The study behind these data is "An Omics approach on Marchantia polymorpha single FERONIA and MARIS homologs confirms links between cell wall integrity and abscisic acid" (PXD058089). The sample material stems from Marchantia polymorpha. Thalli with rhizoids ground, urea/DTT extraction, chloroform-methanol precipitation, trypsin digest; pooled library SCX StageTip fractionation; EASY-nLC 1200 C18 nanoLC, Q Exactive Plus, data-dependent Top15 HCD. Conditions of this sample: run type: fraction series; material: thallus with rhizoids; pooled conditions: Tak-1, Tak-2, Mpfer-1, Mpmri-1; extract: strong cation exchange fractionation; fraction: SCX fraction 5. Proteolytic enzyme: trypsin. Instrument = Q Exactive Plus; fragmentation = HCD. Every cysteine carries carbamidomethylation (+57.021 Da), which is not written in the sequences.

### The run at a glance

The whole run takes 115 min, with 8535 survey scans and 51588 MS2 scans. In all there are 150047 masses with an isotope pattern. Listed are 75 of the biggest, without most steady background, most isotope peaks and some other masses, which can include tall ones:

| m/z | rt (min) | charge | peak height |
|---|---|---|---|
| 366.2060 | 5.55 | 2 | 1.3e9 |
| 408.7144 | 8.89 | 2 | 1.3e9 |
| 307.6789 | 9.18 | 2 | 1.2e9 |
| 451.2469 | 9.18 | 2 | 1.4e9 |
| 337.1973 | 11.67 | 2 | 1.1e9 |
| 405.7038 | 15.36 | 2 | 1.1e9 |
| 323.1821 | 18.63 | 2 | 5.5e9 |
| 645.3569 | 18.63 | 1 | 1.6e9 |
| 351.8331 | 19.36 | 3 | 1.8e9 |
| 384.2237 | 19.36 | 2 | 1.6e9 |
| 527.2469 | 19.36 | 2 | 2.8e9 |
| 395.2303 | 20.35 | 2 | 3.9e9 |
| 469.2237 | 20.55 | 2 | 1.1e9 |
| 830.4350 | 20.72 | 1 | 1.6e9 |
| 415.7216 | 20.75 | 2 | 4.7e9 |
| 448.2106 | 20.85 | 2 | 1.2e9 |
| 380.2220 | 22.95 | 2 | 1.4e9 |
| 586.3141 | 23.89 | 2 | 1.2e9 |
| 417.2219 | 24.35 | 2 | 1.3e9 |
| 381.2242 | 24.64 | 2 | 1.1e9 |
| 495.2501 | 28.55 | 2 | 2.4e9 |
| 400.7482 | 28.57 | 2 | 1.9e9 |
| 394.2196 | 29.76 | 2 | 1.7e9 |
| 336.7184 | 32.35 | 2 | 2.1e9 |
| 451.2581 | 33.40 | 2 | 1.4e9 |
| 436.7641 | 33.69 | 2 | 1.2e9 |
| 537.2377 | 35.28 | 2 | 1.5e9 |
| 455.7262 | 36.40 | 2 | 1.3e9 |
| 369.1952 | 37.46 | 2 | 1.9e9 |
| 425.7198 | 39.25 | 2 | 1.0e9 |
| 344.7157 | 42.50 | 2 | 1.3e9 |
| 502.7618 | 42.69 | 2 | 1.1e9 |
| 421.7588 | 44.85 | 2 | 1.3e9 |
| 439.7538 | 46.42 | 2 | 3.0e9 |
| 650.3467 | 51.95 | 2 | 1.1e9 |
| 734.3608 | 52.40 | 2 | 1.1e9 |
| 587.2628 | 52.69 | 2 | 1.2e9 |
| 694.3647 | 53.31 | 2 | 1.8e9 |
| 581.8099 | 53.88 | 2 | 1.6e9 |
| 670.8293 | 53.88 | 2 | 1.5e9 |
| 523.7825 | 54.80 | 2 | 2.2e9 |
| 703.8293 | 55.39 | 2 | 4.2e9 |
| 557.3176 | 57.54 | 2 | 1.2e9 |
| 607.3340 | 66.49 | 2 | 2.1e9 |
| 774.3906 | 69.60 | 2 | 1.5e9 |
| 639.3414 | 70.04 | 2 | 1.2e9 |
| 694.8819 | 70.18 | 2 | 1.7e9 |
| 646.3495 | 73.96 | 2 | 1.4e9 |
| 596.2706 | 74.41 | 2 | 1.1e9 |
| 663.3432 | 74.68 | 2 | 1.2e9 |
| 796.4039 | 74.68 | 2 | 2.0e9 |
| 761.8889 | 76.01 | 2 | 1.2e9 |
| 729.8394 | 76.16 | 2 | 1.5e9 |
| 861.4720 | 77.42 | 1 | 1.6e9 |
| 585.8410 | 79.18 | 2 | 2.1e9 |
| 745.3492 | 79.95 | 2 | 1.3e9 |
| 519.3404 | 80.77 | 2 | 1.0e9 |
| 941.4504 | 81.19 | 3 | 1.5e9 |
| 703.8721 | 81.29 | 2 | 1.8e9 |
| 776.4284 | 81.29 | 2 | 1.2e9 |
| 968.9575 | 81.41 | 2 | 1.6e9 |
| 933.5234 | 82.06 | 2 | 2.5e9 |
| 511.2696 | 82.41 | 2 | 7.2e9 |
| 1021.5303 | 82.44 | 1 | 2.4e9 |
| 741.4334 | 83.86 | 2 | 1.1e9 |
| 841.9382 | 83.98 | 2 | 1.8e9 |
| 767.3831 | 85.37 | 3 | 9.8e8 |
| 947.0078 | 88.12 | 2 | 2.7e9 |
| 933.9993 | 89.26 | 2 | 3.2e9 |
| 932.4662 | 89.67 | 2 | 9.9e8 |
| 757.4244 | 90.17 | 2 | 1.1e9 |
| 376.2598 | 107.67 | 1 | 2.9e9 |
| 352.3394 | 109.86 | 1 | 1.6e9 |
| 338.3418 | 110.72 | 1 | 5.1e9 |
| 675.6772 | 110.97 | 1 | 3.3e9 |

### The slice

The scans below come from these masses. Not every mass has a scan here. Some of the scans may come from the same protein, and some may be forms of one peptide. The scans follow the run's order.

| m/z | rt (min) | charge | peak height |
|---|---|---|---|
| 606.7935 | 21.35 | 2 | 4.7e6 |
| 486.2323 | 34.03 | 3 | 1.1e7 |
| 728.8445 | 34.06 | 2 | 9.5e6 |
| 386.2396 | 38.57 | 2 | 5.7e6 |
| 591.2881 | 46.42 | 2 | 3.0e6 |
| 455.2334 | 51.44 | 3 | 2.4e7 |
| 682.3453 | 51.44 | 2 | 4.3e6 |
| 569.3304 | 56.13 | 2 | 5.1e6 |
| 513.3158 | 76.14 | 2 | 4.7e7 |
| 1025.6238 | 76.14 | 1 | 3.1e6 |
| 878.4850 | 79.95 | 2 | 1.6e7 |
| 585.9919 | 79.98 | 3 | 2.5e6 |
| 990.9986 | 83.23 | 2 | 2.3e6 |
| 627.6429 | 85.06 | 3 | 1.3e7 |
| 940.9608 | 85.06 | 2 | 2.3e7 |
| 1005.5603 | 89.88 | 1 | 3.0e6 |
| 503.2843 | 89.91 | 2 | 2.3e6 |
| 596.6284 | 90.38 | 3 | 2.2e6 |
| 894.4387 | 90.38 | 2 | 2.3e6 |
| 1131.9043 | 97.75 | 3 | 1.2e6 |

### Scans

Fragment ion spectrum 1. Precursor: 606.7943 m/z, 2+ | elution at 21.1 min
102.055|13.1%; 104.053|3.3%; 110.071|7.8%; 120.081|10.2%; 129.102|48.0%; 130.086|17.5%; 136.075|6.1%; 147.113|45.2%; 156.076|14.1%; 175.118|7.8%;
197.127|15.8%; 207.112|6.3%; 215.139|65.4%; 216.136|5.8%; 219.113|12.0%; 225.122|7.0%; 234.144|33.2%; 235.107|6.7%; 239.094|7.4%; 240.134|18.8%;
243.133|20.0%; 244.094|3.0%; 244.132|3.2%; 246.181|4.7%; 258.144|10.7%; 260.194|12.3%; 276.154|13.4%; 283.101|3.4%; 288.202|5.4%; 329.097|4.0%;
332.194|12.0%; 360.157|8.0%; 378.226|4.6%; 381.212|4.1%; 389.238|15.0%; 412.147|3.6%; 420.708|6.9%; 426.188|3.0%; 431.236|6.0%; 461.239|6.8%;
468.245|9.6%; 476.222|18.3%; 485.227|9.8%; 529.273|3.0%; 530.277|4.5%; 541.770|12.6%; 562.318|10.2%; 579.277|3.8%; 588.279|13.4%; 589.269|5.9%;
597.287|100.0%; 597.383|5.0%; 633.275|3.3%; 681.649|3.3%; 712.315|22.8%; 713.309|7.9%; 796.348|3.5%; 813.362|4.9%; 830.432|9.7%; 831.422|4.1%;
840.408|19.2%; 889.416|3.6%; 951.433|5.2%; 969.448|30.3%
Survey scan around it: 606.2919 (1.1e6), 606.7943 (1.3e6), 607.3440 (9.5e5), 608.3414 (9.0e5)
Top hit: EIEKDESFSK via the M+1 peak
Match confidence: possible, 50%
Other possibilities: ELEKDESFSK via the M+1 peak - possible, 50%
Mass alone cannot separate the I and L versions.
Marked peaks, assuming the first: 147.113 y1+, 234.144 y2+, 381.212 y3+, 468.245 y4+, 597.287 y5+, 712.315 y6+, 840.408 y7+, 420.708 y7++, 969.448 y8+, 485.227 y8++, 541.770 y9++, 243.133 b2+, 129.102 y1-H2O+, 130.086 y1-NH3+, 216.136 y2-H2O+, 579.277 y5-H2O+, 951.433 y8-H2O+, 476.222 y8-H2O++, 225.122 b2-H2O+, 813.362 b7-H2O+, 102.055 a1+, 215.139 a2+, 207.112 int(SF-CO), 235.107 int(SF), 240.134 int(EK-H2O), 258.144 int(EK), 120.081 F immonium

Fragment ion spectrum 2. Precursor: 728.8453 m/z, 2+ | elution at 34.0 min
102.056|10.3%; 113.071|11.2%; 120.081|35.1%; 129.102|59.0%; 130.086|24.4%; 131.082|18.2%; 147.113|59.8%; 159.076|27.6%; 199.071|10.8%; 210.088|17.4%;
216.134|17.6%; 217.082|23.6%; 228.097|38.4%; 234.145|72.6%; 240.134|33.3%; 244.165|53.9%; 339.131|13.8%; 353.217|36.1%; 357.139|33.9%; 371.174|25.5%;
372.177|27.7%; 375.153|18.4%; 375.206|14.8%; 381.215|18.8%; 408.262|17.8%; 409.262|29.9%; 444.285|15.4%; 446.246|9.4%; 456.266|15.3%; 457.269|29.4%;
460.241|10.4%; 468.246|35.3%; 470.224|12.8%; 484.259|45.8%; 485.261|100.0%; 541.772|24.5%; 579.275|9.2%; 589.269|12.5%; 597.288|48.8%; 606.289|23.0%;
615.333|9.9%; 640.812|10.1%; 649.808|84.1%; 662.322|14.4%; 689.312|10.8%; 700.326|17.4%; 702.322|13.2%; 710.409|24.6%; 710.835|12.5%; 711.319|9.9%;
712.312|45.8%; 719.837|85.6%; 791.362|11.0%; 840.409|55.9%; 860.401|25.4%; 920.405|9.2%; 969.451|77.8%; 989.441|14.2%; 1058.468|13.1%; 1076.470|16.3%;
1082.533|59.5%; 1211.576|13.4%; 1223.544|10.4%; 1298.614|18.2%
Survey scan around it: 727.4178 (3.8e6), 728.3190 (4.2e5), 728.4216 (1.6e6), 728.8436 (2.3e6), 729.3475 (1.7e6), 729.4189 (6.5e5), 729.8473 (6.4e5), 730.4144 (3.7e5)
Top hit: GTSELEKDESFSK
Match confidence: confident, 99%
Marked peaks: 147.113 y1+, 234.145 y2+, 381.215 y3+, 468.246 y4+, 597.288 y5+, 712.312 y6+, 840.409 y7+, 969.451 y8+, 1082.533 y9+, 541.772 y9++, 1211.576 y10+, 606.289 y10++, 1298.614 y11+, 649.808 y11++, 700.326 y12++, 159.076 b2+, 375.153 b4+, 860.401 b8+, 989.441 b9+, 1076.470 b10+, 1223.544 b11+, 129.102 y1-H2O+, 130.086 y1-NH3+, 216.134 y2-H2O+, 579.275 y5-H2O+, 640.812 y11-H2O++, 228.097 b3-H2O+, 357.139 b4-H2O+, 470.224 b5-H2O+, 1058.468 b10-H2O+, 131.082 a2+, 719.837 precursor-H2O++, 199.071 int(SE-H2O), 217.082 int(SE), 372.177 int(ELE), 102.056 E immonium, 120.081 F immonium

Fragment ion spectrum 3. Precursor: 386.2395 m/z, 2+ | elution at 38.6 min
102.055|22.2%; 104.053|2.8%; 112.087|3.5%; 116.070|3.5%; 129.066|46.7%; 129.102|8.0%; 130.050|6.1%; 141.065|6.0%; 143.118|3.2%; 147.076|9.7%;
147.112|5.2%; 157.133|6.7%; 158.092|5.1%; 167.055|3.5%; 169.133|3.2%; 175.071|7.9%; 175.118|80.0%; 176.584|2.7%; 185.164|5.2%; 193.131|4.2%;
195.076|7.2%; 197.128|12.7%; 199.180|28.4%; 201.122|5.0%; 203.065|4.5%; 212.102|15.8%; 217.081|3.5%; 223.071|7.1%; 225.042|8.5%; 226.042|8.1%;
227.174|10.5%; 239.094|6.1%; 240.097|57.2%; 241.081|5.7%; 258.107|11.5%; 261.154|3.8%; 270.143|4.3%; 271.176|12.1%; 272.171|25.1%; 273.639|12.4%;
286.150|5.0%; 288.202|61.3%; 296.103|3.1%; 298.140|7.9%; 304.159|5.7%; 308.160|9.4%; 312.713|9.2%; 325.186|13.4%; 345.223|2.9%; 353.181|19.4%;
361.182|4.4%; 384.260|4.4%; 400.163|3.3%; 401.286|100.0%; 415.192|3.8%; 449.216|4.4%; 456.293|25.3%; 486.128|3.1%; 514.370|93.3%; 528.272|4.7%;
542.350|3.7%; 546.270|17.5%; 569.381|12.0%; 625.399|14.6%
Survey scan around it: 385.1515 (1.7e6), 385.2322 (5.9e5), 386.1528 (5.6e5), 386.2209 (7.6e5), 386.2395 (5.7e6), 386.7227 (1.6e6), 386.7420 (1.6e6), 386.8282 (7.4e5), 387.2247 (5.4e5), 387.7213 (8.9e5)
Top hit: AGELIIR
Match confidence: probable, 95%
Marked peaks: 175.118 y1+, 288.202 y2+, 401.286 y3+, 514.370 y4+, 129.066 b2+, 258.107 b3+, 158.092 y1-NH3+, 271.176 y2-NH3+, 384.260 y3-NH3+, 625.399 y5-H2O+, 240.097 b3-H2O+, 353.181 b4-H2O+, 199.180 int(LI-CO), 227.174 int(LI), 102.055 E immonium, 112.087 R-NH3 immonium

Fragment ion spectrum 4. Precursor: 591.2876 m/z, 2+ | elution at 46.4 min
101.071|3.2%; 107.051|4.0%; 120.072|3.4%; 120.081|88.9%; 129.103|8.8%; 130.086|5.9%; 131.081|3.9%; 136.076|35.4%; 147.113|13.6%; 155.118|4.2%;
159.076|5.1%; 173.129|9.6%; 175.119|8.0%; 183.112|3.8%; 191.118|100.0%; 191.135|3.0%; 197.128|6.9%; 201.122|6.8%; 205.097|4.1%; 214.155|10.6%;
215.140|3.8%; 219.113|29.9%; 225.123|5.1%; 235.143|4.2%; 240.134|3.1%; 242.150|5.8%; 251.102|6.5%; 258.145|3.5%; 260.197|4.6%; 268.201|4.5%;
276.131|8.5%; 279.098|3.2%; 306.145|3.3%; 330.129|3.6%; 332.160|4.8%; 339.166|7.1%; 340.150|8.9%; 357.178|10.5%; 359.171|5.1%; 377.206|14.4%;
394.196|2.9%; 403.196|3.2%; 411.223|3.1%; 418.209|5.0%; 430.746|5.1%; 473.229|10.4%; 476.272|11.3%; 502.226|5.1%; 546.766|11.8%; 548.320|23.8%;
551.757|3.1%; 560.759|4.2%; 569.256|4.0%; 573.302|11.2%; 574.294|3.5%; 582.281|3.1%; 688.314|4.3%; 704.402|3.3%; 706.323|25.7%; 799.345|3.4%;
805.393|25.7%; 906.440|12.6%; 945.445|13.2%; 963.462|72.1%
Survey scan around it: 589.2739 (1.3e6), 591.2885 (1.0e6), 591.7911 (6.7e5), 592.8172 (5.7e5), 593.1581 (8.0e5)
Top hit: AFGTVDDVTEK
Match confidence: confident, 99%
Marked peaks: 147.113 y1+, 377.206 y3+, 476.272 y4+, 706.323 y6+, 805.393 y7+, 403.196 y7++, 906.440 y8+, 963.462 y9+, 219.113 b2+, 276.131 b3+, 129.103 y1-H2O+, 130.086 y1-NH3+, 258.145 y2-H2O+, 688.314 y6-H2O+, 394.196 y7-H2O++, 945.445 y9-H2O+, 473.229 y9-H2O++, 546.766 y10-H2O++, 359.171 b4-H2O+, 191.118 a2+, 582.281 precursor-H2O++, 131.081 int(GT-CO), 159.076 int(GT), 173.129 int(TV-CO), 183.112 int(TV-H2O), 201.122 int(TV), 205.097 int(FG), 306.145 int(FGT), 330.129 int(VDD), 120.081 F immonium

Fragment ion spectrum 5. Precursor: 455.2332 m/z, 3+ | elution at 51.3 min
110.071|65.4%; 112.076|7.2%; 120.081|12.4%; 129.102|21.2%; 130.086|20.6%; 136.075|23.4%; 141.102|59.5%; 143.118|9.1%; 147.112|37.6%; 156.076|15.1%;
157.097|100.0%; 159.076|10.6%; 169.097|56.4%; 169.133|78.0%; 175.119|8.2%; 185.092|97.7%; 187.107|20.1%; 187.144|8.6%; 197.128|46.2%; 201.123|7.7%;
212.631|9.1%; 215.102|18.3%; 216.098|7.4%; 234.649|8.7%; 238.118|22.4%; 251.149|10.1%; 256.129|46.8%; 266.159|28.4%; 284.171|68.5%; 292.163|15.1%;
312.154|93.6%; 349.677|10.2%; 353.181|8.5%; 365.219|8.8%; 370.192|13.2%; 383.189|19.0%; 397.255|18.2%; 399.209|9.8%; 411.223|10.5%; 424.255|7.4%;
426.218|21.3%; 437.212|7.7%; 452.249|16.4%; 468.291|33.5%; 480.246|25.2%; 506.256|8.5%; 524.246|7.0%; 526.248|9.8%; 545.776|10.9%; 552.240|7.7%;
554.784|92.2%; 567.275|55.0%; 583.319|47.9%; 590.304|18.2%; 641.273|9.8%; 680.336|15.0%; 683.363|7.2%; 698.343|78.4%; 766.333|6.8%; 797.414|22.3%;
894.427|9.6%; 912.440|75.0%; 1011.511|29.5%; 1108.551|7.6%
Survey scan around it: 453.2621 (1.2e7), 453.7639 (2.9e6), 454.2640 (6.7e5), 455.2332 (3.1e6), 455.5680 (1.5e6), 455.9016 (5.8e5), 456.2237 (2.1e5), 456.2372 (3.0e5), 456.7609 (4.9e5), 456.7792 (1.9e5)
Top hit: SPAPVDVDDALHK
Match confidence: confident, 98%
Marked peaks: 147.112 y1+, 284.171 y2+, 397.255 y3+, 468.291 y4+, 234.649 y4++, 583.319 y5+, 292.163 y5++, 698.343 y6+, 349.677 y6++, 797.414 y7+, 399.209 y7++, 912.440 y8+, 1011.511 y9+, 506.256 y9++, 1108.551 y10+, 554.784 y10++, 370.192 y10+++, 590.304 y11++, 426.218 y12+++, 185.092 b2+, 256.129 b3+, 353.181 b4+, 452.249 b5+, 567.275 b6+, 129.102 y1-H2O+, 130.086 y1-NH3+, 266.159 y2-H2O+, 680.336 y6-H2O+, 894.427 y8-H2O+, 545.776 y10-H2O++, 238.118 b3-H2O+, 157.097 a2+, 424.255 a5+, 141.102 int(PA-CO), 169.097 int(PA), 169.133 int(PV-CO), 187.107 int(VD-CO), 197.128 int(PV), 215.102 int(VD), 251.149 int(LH), 312.154 int(PVD), 365.219 int(PAPV), 383.189 int(APVD), 411.223 int(PVDV), 437.212 int(DALH), 480.246 int(PAPVD), 526.248 int(PVDVD), 641.273 int(PVDVDD), 110.071 H immonium

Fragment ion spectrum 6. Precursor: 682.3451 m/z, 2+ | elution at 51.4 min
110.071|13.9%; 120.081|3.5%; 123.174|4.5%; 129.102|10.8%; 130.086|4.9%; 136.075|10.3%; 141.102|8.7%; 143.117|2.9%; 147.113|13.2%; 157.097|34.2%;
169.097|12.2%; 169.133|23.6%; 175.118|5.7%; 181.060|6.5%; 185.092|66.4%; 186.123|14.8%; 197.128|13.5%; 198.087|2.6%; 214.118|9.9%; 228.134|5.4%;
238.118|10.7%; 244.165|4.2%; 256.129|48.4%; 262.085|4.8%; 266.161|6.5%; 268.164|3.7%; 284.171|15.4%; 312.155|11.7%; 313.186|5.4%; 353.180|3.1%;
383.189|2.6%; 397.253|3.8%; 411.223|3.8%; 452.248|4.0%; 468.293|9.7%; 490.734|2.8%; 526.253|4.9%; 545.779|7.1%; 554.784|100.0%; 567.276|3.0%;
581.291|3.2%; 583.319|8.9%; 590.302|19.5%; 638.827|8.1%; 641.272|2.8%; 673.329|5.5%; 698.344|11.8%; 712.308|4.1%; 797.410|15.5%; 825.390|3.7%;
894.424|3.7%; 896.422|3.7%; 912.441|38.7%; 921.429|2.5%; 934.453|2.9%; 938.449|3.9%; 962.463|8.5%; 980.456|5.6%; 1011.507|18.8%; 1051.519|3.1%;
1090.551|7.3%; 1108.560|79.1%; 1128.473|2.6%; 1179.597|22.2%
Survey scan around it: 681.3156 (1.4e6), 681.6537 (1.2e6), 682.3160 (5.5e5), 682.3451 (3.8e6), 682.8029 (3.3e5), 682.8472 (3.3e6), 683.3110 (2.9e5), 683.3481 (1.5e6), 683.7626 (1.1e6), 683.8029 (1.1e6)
Same neutral mass as scan 5, in a different charge state and at about the same time. Recurring here: scan 5's y5+, y6+, y7+, y8+, y9+, y10+, y10++ and y11++.
Top hit: SPAPVDVDDALHK
Match confidence: confident, 99%
Marked peaks: 147.113 y1+, 284.171 y2+, 397.253 y3+, 468.293 y4+, 583.319 y5+, 698.344 y6+, 797.410 y7+, 912.441 y8+, 1011.507 y9+, 1108.560 y10+, 554.784 y10++, 1179.597 y11+, 590.302 y11++, 638.827 y12++, 185.092 b2+, 256.129 b3+, 353.180 b4+, 452.248 b5+, 567.276 b6+, 129.102 y1-H2O+, 130.086 y1-NH3+, 266.161 y2-H2O+, 894.424 y8-H2O+, 1090.551 y10-H2O+, 545.779 y10-H2O++, 238.118 b3-H2O+, 157.097 a2+, 228.134 a3+, 141.102 int(PA-CO), 169.097 int(PA), 169.133 int(PV-CO), 197.128 int(PV), 268.164 int(APV), 312.155 int(PVD), 383.189 int(APVD), 411.223 int(PVDV), 641.272 int(PVDVDD), 110.071 H immonium

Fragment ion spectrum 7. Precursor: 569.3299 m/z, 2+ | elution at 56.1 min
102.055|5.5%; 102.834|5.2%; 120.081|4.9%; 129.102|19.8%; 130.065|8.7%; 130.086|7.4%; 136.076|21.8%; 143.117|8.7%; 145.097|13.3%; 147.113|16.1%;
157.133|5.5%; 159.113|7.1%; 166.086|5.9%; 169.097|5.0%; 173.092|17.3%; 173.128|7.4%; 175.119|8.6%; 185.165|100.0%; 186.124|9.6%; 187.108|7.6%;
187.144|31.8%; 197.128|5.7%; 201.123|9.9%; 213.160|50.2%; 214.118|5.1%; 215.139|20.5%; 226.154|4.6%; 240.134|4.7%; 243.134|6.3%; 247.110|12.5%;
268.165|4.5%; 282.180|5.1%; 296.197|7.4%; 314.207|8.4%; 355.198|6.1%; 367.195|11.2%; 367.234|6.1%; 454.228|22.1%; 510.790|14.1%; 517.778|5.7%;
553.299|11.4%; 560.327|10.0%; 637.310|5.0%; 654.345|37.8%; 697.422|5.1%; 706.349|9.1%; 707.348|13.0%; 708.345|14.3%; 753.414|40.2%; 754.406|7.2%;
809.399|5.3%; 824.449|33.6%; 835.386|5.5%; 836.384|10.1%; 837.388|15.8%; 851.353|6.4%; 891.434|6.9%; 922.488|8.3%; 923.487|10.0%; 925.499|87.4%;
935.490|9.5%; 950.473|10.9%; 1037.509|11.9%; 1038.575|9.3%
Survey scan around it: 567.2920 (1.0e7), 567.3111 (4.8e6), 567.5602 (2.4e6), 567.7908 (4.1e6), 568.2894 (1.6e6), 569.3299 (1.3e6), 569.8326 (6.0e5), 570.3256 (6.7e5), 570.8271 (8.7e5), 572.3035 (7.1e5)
Top hit: VLTAVTVSGYK
Match confidence: confident, 99%
Marked peaks: 147.113 y1+, 367.195 y3+, 454.228 y4+, 553.299 y5+, 654.345 y6+, 753.414 y7+, 824.449 y8+, 925.499 y9+, 1038.575 y10+, 213.160 b2+, 314.207 b3+, 129.102 y1-H2O+, 130.086 y1-NH3+, 510.790 y10-H2O++, 296.197 b3-H2O+, 367.234 b4-H2O+, 185.165 a2+, 560.327 precursor-H2O++, 145.097 int(TA-CO), 159.113 int(VS-CO), 169.097 int(VS-H2O), 173.092 int(TA), 173.128 int(VT-CO), 187.108 int(VS), 187.144 int(LT-CO), 197.128 int(LT-H2O), 201.123 int(VT), 215.139 int(LT), 136.076 Y immonium

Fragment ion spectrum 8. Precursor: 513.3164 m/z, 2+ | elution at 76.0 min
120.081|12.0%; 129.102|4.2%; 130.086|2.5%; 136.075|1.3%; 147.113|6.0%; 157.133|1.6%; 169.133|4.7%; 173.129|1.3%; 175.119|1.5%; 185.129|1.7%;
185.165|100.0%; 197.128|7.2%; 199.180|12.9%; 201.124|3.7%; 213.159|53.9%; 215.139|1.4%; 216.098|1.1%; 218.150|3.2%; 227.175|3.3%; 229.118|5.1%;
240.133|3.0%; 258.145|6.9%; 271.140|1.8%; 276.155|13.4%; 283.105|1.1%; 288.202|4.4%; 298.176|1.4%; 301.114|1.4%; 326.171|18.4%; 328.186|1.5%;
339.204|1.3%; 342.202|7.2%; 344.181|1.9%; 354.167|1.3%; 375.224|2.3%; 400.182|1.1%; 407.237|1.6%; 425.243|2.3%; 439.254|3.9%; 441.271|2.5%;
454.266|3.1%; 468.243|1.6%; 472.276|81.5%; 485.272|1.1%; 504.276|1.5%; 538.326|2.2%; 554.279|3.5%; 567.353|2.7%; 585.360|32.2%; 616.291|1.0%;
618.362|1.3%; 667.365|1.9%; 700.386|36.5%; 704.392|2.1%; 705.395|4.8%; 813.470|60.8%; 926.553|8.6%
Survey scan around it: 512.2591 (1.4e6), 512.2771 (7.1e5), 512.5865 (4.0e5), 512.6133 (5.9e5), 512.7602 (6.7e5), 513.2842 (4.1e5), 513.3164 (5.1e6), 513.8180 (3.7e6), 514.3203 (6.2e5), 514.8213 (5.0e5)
Top hit: VLIDIPVEK
Match confidence: confident, 99%
Marked peaks: 147.113 y1+, 276.155 y2+, 375.224 y3+, 472.276 y4+, 585.360 y5+, 700.386 y6+, 813.470 y7+, 407.237 y7++, 926.553 y8+, 213.159 b2+, 441.271 b4+, 129.102 y1-H2O+, 130.086 y1-NH3+, 258.145 y2-H2O+, 454.266 y4-H2O+, 567.353 y5-H2O+, 185.165 a2+, 169.133 int(PV-CO), 197.128 int(PV), 199.180 int(LI-CO), 201.124 int(ID-CO), 227.175 int(LI), 229.118 int(ID), 326.171 int(DIP), 342.202 int(LID), 439.254 int(IDIP)

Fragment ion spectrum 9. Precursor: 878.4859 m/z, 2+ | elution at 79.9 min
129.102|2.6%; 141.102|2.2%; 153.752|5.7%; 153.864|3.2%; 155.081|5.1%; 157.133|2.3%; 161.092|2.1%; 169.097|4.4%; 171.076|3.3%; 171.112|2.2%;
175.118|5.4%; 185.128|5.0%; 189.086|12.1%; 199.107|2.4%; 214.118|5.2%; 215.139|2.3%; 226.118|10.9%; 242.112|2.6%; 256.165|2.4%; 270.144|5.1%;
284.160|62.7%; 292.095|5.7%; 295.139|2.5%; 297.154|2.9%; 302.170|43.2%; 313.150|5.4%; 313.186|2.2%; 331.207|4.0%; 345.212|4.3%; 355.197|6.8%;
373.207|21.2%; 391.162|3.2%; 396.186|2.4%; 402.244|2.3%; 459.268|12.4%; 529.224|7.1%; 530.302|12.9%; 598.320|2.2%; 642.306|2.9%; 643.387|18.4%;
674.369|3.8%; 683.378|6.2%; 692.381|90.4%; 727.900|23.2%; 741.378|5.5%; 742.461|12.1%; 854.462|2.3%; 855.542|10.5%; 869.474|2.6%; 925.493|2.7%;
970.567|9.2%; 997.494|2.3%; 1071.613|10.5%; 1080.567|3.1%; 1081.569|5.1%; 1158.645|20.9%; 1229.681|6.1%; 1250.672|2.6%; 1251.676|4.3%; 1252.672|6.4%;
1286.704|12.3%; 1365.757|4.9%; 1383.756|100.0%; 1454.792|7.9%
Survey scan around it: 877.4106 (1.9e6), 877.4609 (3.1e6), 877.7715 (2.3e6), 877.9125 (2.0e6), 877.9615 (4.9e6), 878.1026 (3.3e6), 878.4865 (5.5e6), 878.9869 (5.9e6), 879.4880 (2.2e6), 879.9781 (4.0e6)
Top hit: STIAPGASTDLVLAGAGVR
Match confidence: confident, 99%
Marked peaks: 175.118 y1+, 331.207 y3+, 402.244 y4+, 459.268 y5+, 530.302 y6+, 643.387 y7+, 742.461 y8+, 855.542 y9+, 970.567 y10+, 1071.613 y11+, 1158.645 y12+, 1229.681 y13+, 1286.704 y14+, 1383.756 y15+, 692.381 y15++, 1454.792 y16+, 727.900 y16++, 189.086 b2+, 302.170 b3+, 373.207 b4+, 598.320 b7+, 1365.757 y15-H2O+, 683.378 y15-H2O++, 171.076 b2-H2O+, 284.160 b3-H2O+, 355.197 b4-H2O+, 161.092 a2+, 345.212 a4+, 869.474 precursor-H2O++, 141.102 int(AP-CO), 155.081 int(PG), 157.133 int(IA-CO), 169.097 int(AP), 185.128 int(IA), 215.139 int(TI), 226.118 int(APG), 297.154 int(APGA), 313.150 int(PGAS), 313.186 int(LAGA), 529.224 int(PGASTD)
Probably mixed in: SGM[+15.9949]VLGLGTGSTAAFAVAK/2 at m/z 877.46, with 292.095 b3+, 391.162 b4+, 1080.567 y12+, 1250.672 y14+

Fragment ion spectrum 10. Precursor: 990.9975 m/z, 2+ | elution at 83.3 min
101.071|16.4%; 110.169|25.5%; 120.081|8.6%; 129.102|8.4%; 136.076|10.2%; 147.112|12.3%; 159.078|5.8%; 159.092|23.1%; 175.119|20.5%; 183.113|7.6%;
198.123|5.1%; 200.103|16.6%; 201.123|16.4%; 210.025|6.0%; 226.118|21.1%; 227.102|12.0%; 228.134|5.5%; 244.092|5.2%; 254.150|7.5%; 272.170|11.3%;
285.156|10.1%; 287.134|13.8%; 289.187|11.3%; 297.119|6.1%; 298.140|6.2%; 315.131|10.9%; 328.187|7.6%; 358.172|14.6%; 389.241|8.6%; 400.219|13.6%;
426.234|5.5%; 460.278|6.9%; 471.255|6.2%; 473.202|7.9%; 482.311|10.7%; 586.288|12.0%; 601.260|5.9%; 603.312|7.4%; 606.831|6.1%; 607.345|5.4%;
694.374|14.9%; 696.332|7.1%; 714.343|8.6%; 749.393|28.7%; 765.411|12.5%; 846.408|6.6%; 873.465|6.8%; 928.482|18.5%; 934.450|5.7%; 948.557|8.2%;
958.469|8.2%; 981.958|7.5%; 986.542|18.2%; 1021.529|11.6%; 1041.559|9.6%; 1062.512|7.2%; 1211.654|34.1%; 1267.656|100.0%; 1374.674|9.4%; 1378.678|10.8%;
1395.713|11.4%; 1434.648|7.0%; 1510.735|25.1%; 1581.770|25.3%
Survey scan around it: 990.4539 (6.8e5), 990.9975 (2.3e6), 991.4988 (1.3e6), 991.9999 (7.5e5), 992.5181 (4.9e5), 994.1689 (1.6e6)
Top hit: ISAQADQPELYASFALEK
Match confidence: confident, 99%
Marked peaks: 147.112 y1+, 389.241 y3+, 460.278 y4+, 607.345 y5+, 694.374 y6+, 765.411 y7+, 928.482 y8+, 1041.559 y9+, 1267.656 y11+, 1395.713 y12+, 1510.735 y13+, 1581.770 y14+, 934.450 y17++, 201.123 b2+, 400.219 b4+, 471.255 b5+, 586.288 b6+, 714.343 b7+, 129.102 y1-H2O+, 1378.678 y12-NH3+, 846.408 y15-H2O++, 183.113 b2-H2O+, 254.150 b3-H2O+, 696.332 b7-H2O+, 159.078 int(SA), 198.123 int(QP-CO), 200.103 int(AQ), 226.118 int(QP), 227.102 int(PE), 244.092 int(DQ), 287.134 int(SAQ), 315.131 int(QAD), 358.172 int(SAQA), 101.071 Q immonium, 120.081 F immonium, 136.076 Y immonium

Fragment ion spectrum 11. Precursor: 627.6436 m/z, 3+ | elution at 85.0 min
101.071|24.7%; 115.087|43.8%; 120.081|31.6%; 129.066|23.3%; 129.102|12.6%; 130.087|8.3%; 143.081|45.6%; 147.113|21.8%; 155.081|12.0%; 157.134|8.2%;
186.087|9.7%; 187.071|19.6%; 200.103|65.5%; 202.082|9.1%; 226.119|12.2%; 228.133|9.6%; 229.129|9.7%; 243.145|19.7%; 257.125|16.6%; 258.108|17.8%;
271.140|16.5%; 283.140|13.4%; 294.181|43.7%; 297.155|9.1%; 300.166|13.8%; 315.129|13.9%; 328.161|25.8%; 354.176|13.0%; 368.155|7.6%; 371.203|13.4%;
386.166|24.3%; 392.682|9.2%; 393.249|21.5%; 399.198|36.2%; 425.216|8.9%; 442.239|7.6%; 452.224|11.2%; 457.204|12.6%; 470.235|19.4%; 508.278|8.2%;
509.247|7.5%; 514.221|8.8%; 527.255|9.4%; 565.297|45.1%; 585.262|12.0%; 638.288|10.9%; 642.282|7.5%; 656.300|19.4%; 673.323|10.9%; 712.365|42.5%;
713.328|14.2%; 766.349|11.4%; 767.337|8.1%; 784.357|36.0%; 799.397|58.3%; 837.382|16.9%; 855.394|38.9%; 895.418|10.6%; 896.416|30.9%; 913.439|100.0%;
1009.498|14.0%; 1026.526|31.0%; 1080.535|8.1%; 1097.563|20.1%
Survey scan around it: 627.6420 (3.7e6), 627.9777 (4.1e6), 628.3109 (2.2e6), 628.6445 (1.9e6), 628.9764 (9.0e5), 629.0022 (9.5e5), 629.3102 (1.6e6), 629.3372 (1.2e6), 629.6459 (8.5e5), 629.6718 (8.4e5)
Top hit: AAGAGAAGEQALNSFGDVFK
Match confidence: confident, 99%
Marked peaks: 147.113 y1+, 294.181 y2+, 393.249 y3+, 508.278 y4+, 565.297 y5+, 712.365 y6+, 799.397 y7+, 913.439 y8+, 1026.526 y9+, 1097.563 y10+, 143.081 b2+, 200.103 b3+, 271.140 b4+, 328.161 b5+, 399.198 b6+, 470.235 b7+, 527.255 b8+, 656.300 b9+, 784.357 b10+, 855.394 b11+, 129.102 y1-H2O+, 130.087 y1-NH3+, 896.416 y8-NH3+, 1009.498 y9-NH3+, 1080.535 y10-NH3+, 452.224 b7-H2O+, 509.247 b8-H2O+, 638.288 b9-H2O+, 766.349 b10-H2O+, 767.337 b10-NH3+, 837.382 b11-H2O+, 115.087 a2+, 243.145 a4+, 300.166 a5+, 371.203 a6+, 442.239 a7+, 129.066 int(AG), 186.087 int(GAG), 187.071 int(GE), 202.082 int(NS), 228.133 int(LN), 257.125 int(AGAG), 258.108 int(EQ), 315.129 int(GEQ), 386.166 int(AGEQ), 101.071 Q immonium, 120.081 F immonium

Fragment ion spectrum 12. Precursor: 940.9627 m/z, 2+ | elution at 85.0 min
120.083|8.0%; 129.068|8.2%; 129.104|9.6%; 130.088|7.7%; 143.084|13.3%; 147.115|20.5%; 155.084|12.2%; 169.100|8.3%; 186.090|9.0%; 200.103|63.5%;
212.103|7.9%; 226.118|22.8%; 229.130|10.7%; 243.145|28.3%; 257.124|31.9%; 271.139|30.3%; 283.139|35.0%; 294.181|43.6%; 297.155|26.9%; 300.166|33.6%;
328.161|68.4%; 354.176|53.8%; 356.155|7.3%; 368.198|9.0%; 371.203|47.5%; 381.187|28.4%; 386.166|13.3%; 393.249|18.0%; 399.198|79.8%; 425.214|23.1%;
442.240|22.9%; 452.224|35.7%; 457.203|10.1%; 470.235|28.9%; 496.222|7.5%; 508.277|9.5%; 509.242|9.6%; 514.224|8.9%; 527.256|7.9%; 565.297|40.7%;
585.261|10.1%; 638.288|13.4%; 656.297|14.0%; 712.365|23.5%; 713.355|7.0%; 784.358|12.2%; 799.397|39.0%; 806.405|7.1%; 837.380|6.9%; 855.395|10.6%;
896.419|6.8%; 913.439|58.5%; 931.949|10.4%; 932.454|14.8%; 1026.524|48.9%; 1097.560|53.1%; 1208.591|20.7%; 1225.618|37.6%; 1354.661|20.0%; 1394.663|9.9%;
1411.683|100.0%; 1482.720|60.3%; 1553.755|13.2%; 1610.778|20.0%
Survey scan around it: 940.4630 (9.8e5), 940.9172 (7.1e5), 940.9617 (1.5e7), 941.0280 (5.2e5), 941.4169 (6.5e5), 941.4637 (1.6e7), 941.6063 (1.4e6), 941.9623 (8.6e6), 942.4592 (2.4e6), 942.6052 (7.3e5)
The same neutral mass as scan 11, in a different charge state and at about the same time. Recurring here: scan 11's y3+, y4+, y5+, y6+, y7+, y8+, y9+ and y10+.
Top hit: AAGAGAAGEQALNSFGDVFK
Match confidence: confident, 99%
Marked peaks: 147.115 y1+, 294.181 y2+, 393.249 y3+, 508.277 y4+, 565.297 y5+, 712.365 y6+, 799.397 y7+, 913.439 y8+, 1026.524 y9+, 1097.560 y10+, 1225.618 y11+, 1354.661 y12+, 1411.683 y13+, 1482.720 y14+, 1553.755 y15+, 1610.778 y16+, 143.084 b2+, 200.103 b3+, 271.139 b4+, 328.161 b5+, 399.198 b6+, 470.235 b7+, 527.256 b8+, 656.297 b9+, 784.358 b10+, 855.395 b11+, 130.088 y1-NH3+, 896.419 y8-NH3+, 1208.591 y11-NH3+, 1394.663 y13-NH3+, 381.187 b6-H2O+, 452.224 b7-H2O+, 509.242 b8-H2O+, 638.288 b9-H2O+, 837.380 b11-H2O+, 243.145 a4+, 300.166 a5+, 371.203 a6+, 442.240 a7+, 931.949 precursor-H2O++, 932.454 precursor-NH3++, 257.124 int(AGAG), 386.166 int(AGEQ), 120.083 F immonium

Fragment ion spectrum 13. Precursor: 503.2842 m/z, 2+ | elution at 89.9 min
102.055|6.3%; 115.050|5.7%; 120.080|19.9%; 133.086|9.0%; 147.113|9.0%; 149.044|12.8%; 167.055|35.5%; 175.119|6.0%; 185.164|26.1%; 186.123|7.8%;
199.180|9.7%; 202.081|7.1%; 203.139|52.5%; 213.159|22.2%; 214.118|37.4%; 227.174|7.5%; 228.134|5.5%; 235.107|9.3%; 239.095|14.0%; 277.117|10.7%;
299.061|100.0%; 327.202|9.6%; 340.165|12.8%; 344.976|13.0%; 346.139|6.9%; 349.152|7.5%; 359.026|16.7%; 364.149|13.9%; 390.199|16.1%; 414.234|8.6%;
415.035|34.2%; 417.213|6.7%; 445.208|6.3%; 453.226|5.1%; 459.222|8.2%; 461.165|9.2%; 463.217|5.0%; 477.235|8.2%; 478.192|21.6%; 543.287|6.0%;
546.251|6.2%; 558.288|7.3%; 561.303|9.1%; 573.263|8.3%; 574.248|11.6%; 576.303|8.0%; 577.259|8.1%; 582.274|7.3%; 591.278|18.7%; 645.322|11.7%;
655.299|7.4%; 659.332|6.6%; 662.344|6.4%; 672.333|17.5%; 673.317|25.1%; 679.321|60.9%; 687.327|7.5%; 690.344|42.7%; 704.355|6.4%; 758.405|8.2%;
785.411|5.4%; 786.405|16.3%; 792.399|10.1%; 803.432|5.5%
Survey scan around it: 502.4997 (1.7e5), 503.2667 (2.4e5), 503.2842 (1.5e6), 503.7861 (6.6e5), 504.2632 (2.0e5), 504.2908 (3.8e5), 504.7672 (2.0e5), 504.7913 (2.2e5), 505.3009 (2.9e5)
Top hit: VLNSFELLA
Match confidence: probable, 90%
Marked peaks: 203.139 y2+, 213.159 b2+, 327.202 b3+, 414.234 b4+, 561.303 b5+, 690.344 b6+, 803.432 b7+, 543.287 b5-H2O+, 672.333 b6-H2O+, 673.317 b6-NH3+, 785.411 b7-H2O+, 786.405 b7-NH3+, 185.164 a2+, 346.139 int(SFE-H2O), 349.152 int(NSF), 364.149 int(SFE), 390.199 int(FEL), 477.235 int(SFEL), 478.192 int(NSFE), 102.055 E immonium, 120.080 F immonium

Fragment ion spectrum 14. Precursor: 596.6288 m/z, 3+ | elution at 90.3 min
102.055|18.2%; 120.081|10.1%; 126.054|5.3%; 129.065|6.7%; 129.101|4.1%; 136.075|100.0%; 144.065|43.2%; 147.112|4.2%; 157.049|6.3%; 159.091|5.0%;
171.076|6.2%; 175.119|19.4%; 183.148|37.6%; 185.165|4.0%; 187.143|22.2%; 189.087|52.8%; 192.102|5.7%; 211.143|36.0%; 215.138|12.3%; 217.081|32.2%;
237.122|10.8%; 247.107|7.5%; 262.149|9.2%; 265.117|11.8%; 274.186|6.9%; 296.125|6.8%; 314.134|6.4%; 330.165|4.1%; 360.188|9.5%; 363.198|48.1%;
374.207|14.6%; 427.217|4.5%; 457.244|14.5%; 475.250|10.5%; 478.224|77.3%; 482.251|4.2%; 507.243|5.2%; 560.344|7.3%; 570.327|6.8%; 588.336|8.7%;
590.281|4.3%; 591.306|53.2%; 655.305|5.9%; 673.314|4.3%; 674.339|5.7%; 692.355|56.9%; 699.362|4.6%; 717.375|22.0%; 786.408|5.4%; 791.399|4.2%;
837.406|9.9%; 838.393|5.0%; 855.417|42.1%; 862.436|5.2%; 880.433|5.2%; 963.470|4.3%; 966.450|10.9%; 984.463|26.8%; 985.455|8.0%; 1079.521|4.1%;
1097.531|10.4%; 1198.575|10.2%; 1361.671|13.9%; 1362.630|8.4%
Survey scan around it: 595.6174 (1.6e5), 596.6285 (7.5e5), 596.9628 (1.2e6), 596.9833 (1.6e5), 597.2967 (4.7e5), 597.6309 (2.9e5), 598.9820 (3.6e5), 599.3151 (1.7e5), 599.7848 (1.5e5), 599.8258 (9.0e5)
Top hit: DTPLYTLEYTLDTSR
Match confidence: confident, 99%
Marked peaks: 175.119 y1+, 262.149 y2+, 363.198 y3+, 478.224 y4+, 591.306 y5+, 692.355 y6+, 855.417 y7+, 984.463 y8+, 786.408 y13++, 217.081 b2+, 314.134 b3+, 427.217 b4+, 590.281 b5+, 674.339 y6-H2O+, 837.406 y7-H2O+, 838.393 y7-NH3+, 966.450 y8-H2O+, 296.125 b3-H2O+, 673.314 b6-H2O+, 189.087 a2+, 183.148 int(PL-CO), 187.143 int(TL-CO), 211.143 int(PL), 215.138 int(TL), 237.122 int(YT-CO), 247.107 int(YT-H2O), 265.117 int(YT), 330.165 int(TLD), 374.207 int(PLY), 475.250 int(TPLY), 507.243 int(YTLE), 588.336 int(PLYTL), 717.375 int(PLYTLE), 102.055 E immonium, 136.075 Y immonium

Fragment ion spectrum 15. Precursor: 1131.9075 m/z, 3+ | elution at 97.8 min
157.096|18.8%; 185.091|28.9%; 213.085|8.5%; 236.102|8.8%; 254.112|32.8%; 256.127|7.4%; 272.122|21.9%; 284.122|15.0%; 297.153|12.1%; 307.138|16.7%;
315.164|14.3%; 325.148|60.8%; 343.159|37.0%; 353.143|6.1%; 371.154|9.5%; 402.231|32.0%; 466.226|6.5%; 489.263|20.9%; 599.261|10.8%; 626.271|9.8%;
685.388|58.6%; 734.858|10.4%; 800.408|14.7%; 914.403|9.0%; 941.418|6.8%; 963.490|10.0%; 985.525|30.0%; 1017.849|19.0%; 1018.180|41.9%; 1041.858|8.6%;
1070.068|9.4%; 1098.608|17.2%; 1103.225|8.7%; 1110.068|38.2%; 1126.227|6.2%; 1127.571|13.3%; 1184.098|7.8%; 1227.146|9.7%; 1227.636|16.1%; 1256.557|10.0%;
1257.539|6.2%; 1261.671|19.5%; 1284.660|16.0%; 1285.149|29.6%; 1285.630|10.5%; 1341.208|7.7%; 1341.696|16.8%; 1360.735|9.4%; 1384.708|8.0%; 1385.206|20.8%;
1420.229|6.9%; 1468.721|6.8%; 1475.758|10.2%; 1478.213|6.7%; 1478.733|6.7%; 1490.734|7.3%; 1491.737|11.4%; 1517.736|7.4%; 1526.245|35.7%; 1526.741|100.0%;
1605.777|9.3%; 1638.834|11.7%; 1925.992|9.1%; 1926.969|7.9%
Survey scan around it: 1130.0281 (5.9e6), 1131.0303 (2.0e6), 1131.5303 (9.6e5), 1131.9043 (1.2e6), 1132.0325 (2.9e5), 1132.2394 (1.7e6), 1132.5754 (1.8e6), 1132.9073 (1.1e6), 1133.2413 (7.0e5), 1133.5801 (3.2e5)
Top hit: SPSAPDASIDSLDLVSSLYDVYLGKDPVSPSAK
Match confidence: confident, 99%
Marked peaks: 402.231 y4+, 489.263 y5+, 685.388 y7+, 800.408 y8+, 985.525 y10+, 1098.608 y11+, 1261.671 y12+, 1360.735 y13+, 1475.758 y14+, 1638.834 y15+, 1925.992 y18+, 963.490 y18++, 1227.146 y23++, 1284.660 y24++, 1341.208 y25++, 1384.708 y26++, 1420.229 y27++, 1526.245 y29++, 185.091 b2+, 272.122 b3+, 343.159 b4+, 626.271 b7+, 941.418 b10+, 1256.557 b13+, 1468.721 b15+, 1517.736 y29-NH3++, 254.112 b3-H2O+, 325.148 b4-H2O+, 157.096 a2+, 315.164 a4+, 1126.227 precursor-NH3+++, 213.085 int(PD), 256.127 int(PSA), 284.122 int(APD), 371.154 int(SAPD), 599.261 int(PDASID), 1385.206 y26++ isotope, 1526.741 y29++ isotope

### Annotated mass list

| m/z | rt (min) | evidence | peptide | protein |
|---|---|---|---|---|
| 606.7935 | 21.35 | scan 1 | EIEKDESFSK via the M+1 peak (I or L uncertain) | Chalcone-flavonone isomerase family protein (A0A176WJY5) |
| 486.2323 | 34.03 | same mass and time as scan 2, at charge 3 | GTSELEKDESFSK | Chalcone-flavonone isomerase family protein (A0A176WJY5) |
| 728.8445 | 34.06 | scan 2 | GTSELEKDESFSK | Chalcone-flavonone isomerase family protein (A0A176WJY5) |
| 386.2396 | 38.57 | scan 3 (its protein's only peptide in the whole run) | AGELIIR | C2 domain-containing protein (A0A176VYA7) (rests on one peptide) |
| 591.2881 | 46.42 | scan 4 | AFGTVDDVTEK | PsbP C-terminal domain-containing protein (A0AAF6BHS1) |
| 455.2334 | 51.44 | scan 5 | SPAPVDVDDALHK | PsbP C-terminal domain-containing protein (A0AAF6BHS1) |
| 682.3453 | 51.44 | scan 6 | SPAPVDVDDALHK | PsbP C-terminal domain-containing protein (A0AAF6BHS1) |
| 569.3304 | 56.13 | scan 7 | VLTAVTVSGYK | PsbP C-terminal domain-containing protein (A0AAF6BHS1) |
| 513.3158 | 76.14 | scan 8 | VLIDIPVEK | Chalcone-flavonone isomerase family protein (A0A176WJY5) |
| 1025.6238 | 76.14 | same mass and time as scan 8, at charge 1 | VLIDIPVEK | Chalcone-flavonone isomerase family protein (A0A176WJY5) |
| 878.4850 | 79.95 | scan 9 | STIAPGASTDLVLAGAGVR | Chalcone-flavonone isomerase family protein (A0A176WJY5) |
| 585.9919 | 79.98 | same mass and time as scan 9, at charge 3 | STIAPGASTDLVLAGAGVR | Chalcone-flavonone isomerase family protein (A0A176WJY5) |
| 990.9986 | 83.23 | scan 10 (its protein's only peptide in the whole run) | ISAQADQPELYASFALEK | Ubiquinol-cytochrome c chaperone domain-containing protein (A0AAF6AKF1) (rests on one peptide) |
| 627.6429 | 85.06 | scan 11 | AAGAGAAGEQALNSFGDVFK | Chalcone-flavonone isomerase family protein (A0A176WJY5) |
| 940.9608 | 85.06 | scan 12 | AAGAGAAGEQALNSFGDVFK | Chalcone-flavonone isomerase family protein (A0A176WJY5) |
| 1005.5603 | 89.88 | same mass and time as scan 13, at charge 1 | VLNSFELLA | PsbP C-terminal domain-containing protein (A0AAF6BHS1) |
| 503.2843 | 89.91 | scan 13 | VLNSFELLA | PsbP C-terminal domain-containing protein (A0AAF6BHS1) |
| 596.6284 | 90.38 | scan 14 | DTPLYTLEYTLDTSR | PsbP C-terminal domain-containing protein (A0AAF6BHS1) |
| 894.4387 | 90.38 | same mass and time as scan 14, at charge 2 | DTPLYTLEYTLDTSR | PsbP C-terminal domain-containing protein (A0AAF6BHS1) |
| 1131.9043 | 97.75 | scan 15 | SPSAPDASIDSLDLVSSLYDVYLGKDPVSPSAK | Chalcone-flavonone isomerase family protein (A0A176WJY5) |

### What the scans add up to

- Scans 1, 2, 8, 9, 11, 12 and 15: 6 peptides of Chalcone-flavonone isomerase family protein (AXG93_632s1010, A0A176WJY5). These scans cover residues 102-120, 153-174, 203-222 and 252-284 of its 314 residues.
- Scans 4, 5, 6, 7, 13 and 14: 5 peptides of PsbP C-terminal domain-containing protein (Mp_5g12900, A0AAF6BHS1). These scans cover residues 179-189, 216-230, 235-245 and 259-280 of its 280 residues.